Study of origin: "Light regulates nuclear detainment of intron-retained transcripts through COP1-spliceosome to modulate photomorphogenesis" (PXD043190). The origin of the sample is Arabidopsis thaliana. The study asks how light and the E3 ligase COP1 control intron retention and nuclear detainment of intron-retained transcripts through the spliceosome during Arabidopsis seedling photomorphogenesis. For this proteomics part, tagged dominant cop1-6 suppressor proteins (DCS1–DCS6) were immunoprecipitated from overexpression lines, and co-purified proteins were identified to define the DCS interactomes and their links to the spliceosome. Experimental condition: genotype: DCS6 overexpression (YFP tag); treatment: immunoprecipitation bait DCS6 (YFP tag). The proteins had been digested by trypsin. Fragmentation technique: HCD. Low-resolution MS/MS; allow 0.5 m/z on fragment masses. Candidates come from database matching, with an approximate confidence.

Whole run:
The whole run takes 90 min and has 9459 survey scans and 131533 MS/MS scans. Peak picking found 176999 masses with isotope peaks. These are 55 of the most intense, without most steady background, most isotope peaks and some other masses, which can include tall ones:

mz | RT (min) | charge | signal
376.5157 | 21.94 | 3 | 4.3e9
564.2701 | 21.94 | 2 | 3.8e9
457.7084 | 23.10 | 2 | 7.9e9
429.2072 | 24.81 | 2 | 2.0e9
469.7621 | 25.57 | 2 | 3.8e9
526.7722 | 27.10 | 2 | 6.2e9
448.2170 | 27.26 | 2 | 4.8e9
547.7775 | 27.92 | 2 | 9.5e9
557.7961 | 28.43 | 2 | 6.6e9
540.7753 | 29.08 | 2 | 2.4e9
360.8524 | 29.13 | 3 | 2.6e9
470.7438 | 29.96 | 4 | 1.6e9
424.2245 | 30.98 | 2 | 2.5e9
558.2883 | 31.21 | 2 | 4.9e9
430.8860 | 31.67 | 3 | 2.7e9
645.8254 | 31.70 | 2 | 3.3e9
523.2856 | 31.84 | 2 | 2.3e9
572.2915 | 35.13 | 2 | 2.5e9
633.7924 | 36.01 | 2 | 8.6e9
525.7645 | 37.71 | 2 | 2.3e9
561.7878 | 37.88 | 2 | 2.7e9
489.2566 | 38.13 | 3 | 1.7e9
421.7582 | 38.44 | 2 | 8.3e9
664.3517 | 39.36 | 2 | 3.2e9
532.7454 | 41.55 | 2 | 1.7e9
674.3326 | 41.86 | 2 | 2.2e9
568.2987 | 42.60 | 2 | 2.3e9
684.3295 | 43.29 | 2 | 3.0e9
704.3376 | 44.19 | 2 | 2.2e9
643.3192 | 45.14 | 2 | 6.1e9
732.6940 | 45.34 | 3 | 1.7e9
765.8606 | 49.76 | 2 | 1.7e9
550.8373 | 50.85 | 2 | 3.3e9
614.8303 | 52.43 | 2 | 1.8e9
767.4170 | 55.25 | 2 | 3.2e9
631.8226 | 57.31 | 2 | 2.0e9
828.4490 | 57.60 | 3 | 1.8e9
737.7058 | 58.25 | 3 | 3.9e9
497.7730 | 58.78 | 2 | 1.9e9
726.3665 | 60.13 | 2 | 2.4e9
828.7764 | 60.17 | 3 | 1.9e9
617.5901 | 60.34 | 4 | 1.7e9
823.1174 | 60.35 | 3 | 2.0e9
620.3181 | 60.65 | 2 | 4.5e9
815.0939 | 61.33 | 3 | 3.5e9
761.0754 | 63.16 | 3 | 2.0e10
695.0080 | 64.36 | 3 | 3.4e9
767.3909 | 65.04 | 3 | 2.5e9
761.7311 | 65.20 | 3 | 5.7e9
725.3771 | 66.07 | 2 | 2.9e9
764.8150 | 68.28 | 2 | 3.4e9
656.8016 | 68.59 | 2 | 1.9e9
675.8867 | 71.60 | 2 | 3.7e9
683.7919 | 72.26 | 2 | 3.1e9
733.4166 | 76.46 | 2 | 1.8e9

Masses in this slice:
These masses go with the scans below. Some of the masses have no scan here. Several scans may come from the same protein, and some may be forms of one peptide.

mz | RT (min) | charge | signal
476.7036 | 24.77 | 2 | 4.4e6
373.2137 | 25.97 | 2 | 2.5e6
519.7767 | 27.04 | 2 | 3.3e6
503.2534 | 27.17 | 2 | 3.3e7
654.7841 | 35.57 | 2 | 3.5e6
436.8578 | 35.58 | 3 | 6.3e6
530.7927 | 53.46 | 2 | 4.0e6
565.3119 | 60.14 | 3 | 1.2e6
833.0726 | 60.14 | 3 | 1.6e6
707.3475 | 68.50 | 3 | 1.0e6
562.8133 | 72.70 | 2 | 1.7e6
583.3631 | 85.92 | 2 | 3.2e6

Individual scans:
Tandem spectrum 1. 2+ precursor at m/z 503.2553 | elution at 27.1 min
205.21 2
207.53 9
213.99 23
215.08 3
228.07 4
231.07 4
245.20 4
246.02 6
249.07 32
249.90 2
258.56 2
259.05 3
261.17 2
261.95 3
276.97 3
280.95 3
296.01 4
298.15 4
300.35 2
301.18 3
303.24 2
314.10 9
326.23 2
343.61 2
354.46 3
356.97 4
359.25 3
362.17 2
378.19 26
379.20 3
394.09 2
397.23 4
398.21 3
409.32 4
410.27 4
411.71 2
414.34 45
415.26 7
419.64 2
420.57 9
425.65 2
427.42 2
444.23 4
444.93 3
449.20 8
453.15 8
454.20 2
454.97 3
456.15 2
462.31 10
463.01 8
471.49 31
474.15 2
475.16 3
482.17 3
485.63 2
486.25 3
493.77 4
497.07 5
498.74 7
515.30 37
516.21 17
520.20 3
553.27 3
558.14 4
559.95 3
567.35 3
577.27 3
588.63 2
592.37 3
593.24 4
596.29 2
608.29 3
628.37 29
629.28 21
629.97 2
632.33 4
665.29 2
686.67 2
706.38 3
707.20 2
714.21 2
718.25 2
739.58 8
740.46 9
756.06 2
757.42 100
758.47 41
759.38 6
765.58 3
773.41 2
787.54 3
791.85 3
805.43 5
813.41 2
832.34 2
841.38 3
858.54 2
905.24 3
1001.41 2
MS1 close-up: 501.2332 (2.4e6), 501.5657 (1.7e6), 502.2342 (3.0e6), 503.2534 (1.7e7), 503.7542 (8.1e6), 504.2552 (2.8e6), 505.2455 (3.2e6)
Suggested sequence: TM(ox)ELTPAAR
Reliability: secure
Protein: SWI/SNF complex component SNF12 homolog (At5g14170, Q9FMT4)
Ions assigned: y4++ at 207.53; b2-H2O at 231.07; b2 at 249.07; b3 at 378.19; y4-NH3 at 397.23; y4 at 414.34; y4 13C at 415.26; y8++ at 453.15; y5 at 515.30; y6 at 628.37; y7-NH3 at 740.46; y7 at 757.42; y7 13C at 758.47; b8-H2O at 813.41

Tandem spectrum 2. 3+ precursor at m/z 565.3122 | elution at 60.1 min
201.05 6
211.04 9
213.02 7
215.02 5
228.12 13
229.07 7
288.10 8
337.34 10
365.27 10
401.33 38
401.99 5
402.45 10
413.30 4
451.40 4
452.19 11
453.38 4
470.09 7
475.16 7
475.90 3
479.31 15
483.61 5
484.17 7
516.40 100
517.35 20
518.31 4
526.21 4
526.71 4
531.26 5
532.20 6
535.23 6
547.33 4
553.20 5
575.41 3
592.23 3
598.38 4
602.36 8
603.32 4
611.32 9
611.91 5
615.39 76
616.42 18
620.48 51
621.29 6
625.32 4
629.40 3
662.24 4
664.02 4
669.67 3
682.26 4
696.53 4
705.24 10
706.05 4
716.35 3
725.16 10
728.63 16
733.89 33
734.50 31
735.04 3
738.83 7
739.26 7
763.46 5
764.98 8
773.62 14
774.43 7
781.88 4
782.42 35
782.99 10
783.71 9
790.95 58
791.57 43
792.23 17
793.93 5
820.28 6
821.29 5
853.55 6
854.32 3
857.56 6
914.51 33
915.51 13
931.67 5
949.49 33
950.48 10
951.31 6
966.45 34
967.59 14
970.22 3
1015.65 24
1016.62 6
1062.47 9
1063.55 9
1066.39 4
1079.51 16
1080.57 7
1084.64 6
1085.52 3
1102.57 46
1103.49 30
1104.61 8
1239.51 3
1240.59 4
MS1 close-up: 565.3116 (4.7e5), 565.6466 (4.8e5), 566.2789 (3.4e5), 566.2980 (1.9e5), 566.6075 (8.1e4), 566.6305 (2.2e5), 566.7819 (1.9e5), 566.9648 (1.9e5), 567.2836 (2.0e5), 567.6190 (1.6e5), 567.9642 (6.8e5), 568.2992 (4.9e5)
Suggested sequence: LNGGLHSTGELVDLIR
Reliability: secure
Protein: argininosuccinate lyase (AT9943_LOCUS18841, A0A7G2F6K8)
Ions assigned: b2-NH3 at 211.04; b2 at 228.12; y2 at 288.10; y3 at 401.33; y4 at 516.40; y4 13C at 517.35; b6 at 592.23; y5-NH3 at 598.38; y11-H2O++ at 611.32; y5 at 615.39; y5 13C at 616.42; y11++ at 620.48; y13++ at 705.24; y6 at 728.63; y14++ at 733.89; y15++ at 790.95; y7 at 857.56; y8 at 914.51; y8 13C at 915.51; b10 at 966.45; b10 13C at 967.59; y9 at 1015.65; y9 13C at 1016.62; b11-NH3 at 1062.47; b11 at 1079.51; b11 13C at 1080.57; y10-H2O at 1084.64; y10-H2O 13C at 1085.52; y10 at 1102.57; y10 13C at 1103.49

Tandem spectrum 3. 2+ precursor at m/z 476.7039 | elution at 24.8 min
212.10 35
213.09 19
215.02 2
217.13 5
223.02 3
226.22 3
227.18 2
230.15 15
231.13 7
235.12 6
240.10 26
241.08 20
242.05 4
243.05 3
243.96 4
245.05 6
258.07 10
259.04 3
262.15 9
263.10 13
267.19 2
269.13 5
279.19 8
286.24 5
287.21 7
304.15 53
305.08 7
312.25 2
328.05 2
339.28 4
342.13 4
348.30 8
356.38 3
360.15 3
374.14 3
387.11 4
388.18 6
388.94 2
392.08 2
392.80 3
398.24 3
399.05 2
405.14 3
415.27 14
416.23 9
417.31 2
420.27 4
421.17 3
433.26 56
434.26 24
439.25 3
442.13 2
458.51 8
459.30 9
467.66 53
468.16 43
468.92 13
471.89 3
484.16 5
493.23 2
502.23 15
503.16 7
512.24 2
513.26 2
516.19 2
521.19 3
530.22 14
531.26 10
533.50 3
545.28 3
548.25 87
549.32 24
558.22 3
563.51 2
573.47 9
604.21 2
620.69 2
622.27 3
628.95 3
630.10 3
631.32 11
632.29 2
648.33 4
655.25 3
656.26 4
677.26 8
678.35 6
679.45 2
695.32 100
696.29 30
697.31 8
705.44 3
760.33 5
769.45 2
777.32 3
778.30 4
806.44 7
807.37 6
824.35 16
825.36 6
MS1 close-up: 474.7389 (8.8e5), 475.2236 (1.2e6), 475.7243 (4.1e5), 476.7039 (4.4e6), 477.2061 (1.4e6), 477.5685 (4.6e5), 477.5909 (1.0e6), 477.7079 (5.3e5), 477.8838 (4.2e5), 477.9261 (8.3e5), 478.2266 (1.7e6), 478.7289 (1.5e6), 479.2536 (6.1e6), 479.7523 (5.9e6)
Suggested sequence: QEFDEER
Reliability: secure
Protein: Trigger factor-like protein TIG, Chloroplastic (TIG, Q8S9L5)
Ions assigned: a2 at 230.15; b2-H2O at 240.10; b2 at 258.07; y2 at 304.15; y5++ at 348.30; b3-NH3 at 388.18; b3 at 405.14; y3-H2O at 415.27; y3 at 433.26; precursor-H2O++ at 467.66; b4-H2O at 502.23; y4-H2O at 530.22; y4 at 548.25; y4 13C at 549.32; b5-H2O at 631.32; y5-H2O at 677.26; y5 at 695.32; y5 13C at 696.29; b6-H2O at 760.33; b6 at 778.30; y6 at 824.35; y6 13C at 825.36

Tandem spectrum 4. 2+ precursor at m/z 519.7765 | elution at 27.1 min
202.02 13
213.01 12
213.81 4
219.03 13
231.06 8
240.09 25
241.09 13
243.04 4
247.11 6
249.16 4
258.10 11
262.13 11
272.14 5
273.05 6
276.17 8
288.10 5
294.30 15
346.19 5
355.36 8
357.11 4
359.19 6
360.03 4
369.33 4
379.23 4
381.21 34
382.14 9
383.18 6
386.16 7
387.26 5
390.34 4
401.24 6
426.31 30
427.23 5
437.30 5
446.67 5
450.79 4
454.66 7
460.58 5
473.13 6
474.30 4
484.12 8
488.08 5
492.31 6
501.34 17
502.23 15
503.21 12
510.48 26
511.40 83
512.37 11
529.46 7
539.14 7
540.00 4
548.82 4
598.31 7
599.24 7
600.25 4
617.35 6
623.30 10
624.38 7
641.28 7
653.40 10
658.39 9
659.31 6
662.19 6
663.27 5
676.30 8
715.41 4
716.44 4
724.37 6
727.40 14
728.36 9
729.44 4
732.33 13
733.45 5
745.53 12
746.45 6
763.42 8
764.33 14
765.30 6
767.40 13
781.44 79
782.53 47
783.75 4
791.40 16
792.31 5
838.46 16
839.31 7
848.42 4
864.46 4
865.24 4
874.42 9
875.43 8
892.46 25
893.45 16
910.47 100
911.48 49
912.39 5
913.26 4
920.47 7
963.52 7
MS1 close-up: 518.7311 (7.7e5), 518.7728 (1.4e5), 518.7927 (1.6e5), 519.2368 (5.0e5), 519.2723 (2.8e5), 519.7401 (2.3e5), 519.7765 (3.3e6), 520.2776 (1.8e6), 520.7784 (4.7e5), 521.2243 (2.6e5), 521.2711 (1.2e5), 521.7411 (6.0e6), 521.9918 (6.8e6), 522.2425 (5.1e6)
Suggested sequence: KEGTIESFK
Reliability: secure
Protein: Metallo-hydrolase/oxidoreductase superfamily protein (T3M22.5, Q9C535)
Ions assigned: b2-H2O at 240.09; b2 at 258.10; y2-H2O at 276.17; y2 at 294.30; y3 at 381.21; y3 13C at 382.14; y4-H2O at 492.31; a5 at 501.34; y5 at 623.30; b6 at 658.39; y6 at 724.37; b7-H2O at 727.40; b7 at 745.53; b7 13C at 746.45; y7-H2O at 763.42; y7 at 781.44; y7 13C at 782.53; b8-H2O at 874.42; b8 at 892.46; y8 at 910.47; y8 13C at 911.48

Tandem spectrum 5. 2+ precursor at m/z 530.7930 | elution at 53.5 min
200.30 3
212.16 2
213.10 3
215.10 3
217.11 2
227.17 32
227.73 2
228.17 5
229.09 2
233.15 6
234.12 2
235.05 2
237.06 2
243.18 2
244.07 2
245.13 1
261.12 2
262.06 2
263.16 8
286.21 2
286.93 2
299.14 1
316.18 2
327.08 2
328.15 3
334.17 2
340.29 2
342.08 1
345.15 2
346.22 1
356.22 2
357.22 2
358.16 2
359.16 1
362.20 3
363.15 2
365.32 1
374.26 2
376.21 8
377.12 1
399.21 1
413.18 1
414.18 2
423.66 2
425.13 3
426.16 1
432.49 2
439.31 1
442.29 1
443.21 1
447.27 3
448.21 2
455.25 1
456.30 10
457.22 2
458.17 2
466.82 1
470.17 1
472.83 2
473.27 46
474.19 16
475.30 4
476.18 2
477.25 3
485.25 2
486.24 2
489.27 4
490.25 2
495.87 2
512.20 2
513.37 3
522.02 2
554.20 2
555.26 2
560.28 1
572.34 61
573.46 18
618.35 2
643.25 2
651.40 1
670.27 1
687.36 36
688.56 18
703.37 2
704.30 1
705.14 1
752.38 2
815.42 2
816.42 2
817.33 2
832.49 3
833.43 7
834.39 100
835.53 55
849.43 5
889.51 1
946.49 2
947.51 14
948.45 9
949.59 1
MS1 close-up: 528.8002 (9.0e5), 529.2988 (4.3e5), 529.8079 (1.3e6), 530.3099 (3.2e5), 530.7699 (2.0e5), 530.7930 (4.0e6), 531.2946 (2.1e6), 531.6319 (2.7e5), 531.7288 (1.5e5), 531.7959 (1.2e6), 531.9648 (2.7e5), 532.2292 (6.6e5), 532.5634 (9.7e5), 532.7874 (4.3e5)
Suggested sequence: ILFDVPNSR
Reliability: secure
Protein: Aspartyl protease AED3 (AED3, O04496)
Ions assigned: b2 at 227.17; y3 at 376.21; y3 13C at 377.12; y4-NH3 at 456.30; y4-NH3 13C at 457.22; y4 at 473.27; y4 13C at 474.19; b4 at 489.27; y5 at 572.34; y5 13C at 573.46; y6 at 687.36; y6 13C at 688.56; y7-NH3 at 817.33; y7 at 834.39; y7 13C at 835.53; y8 at 947.51; y8 13C at 948.45

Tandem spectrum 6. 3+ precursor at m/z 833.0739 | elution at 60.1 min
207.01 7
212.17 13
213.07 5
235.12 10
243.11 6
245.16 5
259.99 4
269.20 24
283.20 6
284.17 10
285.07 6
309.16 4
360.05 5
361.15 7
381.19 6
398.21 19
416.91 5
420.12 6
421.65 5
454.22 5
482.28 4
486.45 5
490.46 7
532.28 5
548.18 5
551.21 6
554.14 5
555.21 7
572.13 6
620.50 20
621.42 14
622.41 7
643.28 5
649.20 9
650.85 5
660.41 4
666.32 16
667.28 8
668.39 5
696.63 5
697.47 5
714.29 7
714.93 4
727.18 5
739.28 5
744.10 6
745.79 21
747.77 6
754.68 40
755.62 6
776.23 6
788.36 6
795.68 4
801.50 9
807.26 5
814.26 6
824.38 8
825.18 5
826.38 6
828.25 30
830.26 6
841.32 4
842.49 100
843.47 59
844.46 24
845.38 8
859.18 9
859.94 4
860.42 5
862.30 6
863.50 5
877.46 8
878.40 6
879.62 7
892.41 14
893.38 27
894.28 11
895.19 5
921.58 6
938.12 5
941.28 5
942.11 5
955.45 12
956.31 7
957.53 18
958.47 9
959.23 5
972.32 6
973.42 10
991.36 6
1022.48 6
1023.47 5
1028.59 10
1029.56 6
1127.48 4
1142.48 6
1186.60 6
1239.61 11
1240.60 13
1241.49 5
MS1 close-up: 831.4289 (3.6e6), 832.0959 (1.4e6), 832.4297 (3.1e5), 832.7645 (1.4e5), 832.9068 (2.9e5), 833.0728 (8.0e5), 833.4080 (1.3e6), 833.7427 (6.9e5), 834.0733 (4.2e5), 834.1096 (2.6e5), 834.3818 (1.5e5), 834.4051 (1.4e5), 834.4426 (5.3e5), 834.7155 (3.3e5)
Suggested sequence: SFANQNNTIPGNPNADPPTWTLK
Reliability: secure
Protein: SWI/SNF complex component SNF12 homolog (At5g14170, Q9FMT4)
Ions assigned: b2 at 235.12; b4 at 420.12; b5 at 548.18; y11++ at 620.50; y14++ at 754.68; b16++ at 828.25; y7 at 842.49; y7 13C at 843.47; b8 at 877.46; b8 13C at 878.40; y8 at 957.53; y8 13C at 958.47; b9-NH3 at 973.42; y9 at 1028.59; y9 13C at 1029.56; y11 at 1239.61; b12-H2O at 1240.60; b12-H2O 13C at 1241.49

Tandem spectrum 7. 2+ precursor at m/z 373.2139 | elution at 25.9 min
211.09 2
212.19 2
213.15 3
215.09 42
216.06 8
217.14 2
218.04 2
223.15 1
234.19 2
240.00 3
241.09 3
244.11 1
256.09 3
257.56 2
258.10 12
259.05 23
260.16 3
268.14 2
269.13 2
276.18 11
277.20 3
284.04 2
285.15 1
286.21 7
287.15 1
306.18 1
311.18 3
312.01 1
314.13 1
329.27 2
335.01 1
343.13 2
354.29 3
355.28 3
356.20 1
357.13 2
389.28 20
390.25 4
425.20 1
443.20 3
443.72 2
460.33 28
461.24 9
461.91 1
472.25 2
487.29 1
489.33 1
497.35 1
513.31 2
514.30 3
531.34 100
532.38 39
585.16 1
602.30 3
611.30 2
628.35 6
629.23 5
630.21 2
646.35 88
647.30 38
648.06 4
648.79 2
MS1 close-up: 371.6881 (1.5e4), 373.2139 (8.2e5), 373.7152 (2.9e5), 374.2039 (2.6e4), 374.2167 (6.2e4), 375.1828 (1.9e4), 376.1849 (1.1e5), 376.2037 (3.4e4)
Suggested sequence: VDAALTR
Reliability: secure
Protein: SWI/SNF complex component SNF12 homolog (At5g14170, Q9FMT4)
Ions assigned: b2 at 215.09; a3 or y2-H2O at 258.10; y2 at 276.18; b3 at 286.21; b4 at 357.13; y3 at 389.28; y3 13C at 390.25; y4-NH3 at 443.20; y4 at 460.33; y4 13C at 461.24; y5-H2O at 513.31; y5-NH3 at 514.30; y5 at 531.34; y5 13C at 532.38; y6-H2O at 628.35; y6 at 646.35; y6 13C at 647.30

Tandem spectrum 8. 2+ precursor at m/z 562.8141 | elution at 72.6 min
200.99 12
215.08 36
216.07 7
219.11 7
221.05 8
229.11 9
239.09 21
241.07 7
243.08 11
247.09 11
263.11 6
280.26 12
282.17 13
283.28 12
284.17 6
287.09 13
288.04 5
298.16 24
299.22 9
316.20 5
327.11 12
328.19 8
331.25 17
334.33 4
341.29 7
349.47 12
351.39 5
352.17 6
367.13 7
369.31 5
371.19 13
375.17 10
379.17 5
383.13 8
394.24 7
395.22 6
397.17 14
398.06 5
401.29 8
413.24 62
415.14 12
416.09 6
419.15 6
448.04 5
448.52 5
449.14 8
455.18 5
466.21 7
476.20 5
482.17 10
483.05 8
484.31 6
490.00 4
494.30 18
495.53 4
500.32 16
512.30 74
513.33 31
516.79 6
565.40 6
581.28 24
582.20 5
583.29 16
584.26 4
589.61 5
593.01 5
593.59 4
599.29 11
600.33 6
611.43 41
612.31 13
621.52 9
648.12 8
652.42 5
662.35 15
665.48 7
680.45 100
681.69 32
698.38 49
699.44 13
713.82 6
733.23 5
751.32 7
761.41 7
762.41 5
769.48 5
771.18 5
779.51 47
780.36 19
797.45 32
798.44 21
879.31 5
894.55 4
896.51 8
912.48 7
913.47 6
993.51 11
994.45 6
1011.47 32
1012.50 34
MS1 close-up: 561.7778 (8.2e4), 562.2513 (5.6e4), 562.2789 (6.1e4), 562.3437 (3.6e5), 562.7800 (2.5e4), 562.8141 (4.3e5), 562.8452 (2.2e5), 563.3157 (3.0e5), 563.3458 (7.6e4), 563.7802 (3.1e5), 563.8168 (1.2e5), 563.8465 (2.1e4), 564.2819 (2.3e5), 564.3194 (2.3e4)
Suggested sequence: unidentified

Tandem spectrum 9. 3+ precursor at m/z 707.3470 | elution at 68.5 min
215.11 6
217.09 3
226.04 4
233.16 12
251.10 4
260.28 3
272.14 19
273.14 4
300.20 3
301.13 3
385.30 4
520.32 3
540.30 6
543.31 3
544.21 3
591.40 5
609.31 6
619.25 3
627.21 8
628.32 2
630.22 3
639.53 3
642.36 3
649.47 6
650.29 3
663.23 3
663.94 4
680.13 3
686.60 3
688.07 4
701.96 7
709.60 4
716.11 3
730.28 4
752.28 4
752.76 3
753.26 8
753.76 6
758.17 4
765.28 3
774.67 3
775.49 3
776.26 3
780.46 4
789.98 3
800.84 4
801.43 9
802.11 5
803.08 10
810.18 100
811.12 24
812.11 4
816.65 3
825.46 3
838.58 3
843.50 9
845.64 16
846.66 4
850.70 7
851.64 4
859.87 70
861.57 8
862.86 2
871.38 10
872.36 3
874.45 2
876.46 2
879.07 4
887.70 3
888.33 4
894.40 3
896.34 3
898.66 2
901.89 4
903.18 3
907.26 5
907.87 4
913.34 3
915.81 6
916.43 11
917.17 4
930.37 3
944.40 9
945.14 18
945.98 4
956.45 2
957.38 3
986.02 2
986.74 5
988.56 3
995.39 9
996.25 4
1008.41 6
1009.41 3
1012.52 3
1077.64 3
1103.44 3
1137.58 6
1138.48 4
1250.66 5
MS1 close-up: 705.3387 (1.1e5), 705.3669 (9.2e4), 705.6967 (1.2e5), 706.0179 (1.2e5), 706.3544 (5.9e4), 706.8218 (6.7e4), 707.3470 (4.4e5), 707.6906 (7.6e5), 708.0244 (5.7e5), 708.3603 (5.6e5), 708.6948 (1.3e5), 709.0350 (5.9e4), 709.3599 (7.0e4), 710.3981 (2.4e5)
Suggested sequence: LGENEYHLFRDEDVLGTL
Reliability: secure
Protein: 10 kDa chaperonin, mitochondrial (CPN10, P34893)
Ions assigned: y2 at 233.16; b3 at 300.20; b5 at 543.31; b13++ at 810.18; b7 at 843.50; b14++ at 859.87; y8 at 861.57; b15++ at 916.43; b16++ at 944.40; b8 at 956.45; b17++ or y17-H2O++ at 995.39

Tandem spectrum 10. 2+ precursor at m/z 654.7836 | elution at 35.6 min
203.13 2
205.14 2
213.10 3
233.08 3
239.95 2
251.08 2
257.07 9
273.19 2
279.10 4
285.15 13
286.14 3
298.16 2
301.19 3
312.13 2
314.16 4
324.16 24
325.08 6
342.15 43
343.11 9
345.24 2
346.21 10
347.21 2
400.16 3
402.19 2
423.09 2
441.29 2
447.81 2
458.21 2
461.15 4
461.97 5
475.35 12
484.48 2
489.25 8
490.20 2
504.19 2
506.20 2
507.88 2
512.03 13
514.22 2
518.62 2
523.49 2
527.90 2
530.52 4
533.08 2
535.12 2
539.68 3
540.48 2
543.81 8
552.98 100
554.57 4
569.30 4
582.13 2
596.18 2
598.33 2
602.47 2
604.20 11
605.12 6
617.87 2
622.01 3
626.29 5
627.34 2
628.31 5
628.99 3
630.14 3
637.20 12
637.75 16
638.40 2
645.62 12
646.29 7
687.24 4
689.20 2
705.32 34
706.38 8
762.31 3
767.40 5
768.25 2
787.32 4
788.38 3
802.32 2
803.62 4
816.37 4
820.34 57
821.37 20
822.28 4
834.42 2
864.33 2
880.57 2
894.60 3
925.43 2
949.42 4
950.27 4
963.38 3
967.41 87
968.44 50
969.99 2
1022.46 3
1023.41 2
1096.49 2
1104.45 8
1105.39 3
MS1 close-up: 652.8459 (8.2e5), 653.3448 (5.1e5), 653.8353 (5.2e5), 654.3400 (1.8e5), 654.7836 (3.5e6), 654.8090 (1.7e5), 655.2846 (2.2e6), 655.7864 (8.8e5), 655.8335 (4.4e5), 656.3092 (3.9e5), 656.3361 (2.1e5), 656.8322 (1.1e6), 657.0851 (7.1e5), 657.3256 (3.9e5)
Suggested sequence: GFHFDTEEGNR
Reliability: secure
Protein: Trigger factor-like protein TIG, Chloroplastic (TIG, Q8S9L5)
Ions assigned: a3 at 314.16; b3-H2O at 324.16; b3 at 342.15; y3 at 346.21; a4 at 461.15; y4 or y8-H2O++ at 475.35; b4 at 489.25; b4 13C at 490.20; y9++ at 552.98; y5 or b5 at 604.20; y10++ at 626.29; precursor-H2O++ at 645.62; y6 at 705.32; y6 13C at 706.38; y7-H2O at 802.32; b7-H2O at 816.37; y7 at 820.34; y7 13C at 821.37; y8-H2O at 949.42; b8 at 963.38; y8 at 967.41; y8 13C at 968.44; y9 at 1104.45; y9 13C at 1105.39

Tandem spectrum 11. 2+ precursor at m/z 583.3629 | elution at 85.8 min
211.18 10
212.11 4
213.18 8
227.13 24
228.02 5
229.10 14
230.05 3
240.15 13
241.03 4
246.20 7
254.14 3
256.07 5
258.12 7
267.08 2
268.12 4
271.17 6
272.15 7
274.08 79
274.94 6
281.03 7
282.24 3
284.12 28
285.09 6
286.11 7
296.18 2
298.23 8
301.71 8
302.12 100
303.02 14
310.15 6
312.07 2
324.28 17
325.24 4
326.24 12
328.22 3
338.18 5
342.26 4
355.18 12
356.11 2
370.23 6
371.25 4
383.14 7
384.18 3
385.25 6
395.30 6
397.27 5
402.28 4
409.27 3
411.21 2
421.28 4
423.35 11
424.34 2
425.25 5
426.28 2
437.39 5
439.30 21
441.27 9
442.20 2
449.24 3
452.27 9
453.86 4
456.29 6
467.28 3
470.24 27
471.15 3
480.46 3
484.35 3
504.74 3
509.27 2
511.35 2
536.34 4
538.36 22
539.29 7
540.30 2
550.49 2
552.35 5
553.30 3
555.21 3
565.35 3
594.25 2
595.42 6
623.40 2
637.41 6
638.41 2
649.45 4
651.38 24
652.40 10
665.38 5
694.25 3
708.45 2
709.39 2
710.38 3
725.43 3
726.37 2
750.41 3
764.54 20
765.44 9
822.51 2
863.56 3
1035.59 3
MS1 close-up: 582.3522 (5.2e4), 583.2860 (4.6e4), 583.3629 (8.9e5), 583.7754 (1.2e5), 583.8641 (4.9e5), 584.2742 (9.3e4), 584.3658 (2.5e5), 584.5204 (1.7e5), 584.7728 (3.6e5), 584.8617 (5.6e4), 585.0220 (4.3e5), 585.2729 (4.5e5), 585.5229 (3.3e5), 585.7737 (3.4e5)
Suggested sequence: ILVDPILVGNL
Reliability: secure
Protein: Metallo-hydrolase/oxidoreductase superfamily protein (T3M22.5, Q9C535)
Ions assigned: b2 at 227.13; y2-NH3 at 229.10; y2 at 246.20; y3-NH3 at 286.11; a3 at 298.23; b3 at 326.24; y4-NH3 at 385.25; y4 at 402.28; b4-H2O at 423.35; b4-H2O 13C at 424.34; b4 at 441.27; b4 13C at 442.20; b5 at 538.36; b5 13C at 539.29; b6 at 651.38; b6 13C at 652.40; y7-NH3 at 708.45; y7 at 725.43; b7 at 764.54; b7 13C at 765.44; y8-H2O at 822.51; b8 at 863.56; y10-NH3 at 1035.59

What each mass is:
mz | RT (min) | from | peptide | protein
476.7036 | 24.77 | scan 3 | QEFDEER | TIG
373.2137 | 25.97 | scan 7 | VDAALTR | At5g14170
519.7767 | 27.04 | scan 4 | KEGTIESFK | T3M22.5
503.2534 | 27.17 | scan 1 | TM(ox)ELTPAAR | At5g14170
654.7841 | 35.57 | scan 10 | GFHFDTEEGNR | TIG
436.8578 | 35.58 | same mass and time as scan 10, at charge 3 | GFHFDTEEGNR | TIG
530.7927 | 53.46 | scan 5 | ILFDVPNSR | AED3
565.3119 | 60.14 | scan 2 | LNGGLHSTGELVDLIR | argininosuccinate lyase (A0A7G2F6K8)
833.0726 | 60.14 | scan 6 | SFANQNNTIPGNPNADPPTWTLK | At5g14170
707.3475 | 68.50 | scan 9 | LGENEYHLFRDEDVLGTL | CPN10
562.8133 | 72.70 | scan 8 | not assigned | -
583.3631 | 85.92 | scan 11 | ILVDPILVGNL | T3M22.5

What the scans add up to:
- Scans 1, 6 and 7: 3 peptides of SWI/SNF complex component SNF12 homolog (At5g14170, Q9FMT4). These scans cover residues 133-141, 176-182 and 208-230 of its 534 residues.
- Scans 3 and 10: 2 peptides of Trigger factor-like protein TIG, Chloroplastic (TIG, Q8S9L5). These scans cover residues 300-310 and 512-518 of its 547 residues.
- Scans 4 and 11: 2 peptides of Metallo-hydrolase/oxidoreductase superfamily protein (T3M22.5, Q9C535). These scans cover residues 104-114 and 312-320 of its 350 residues.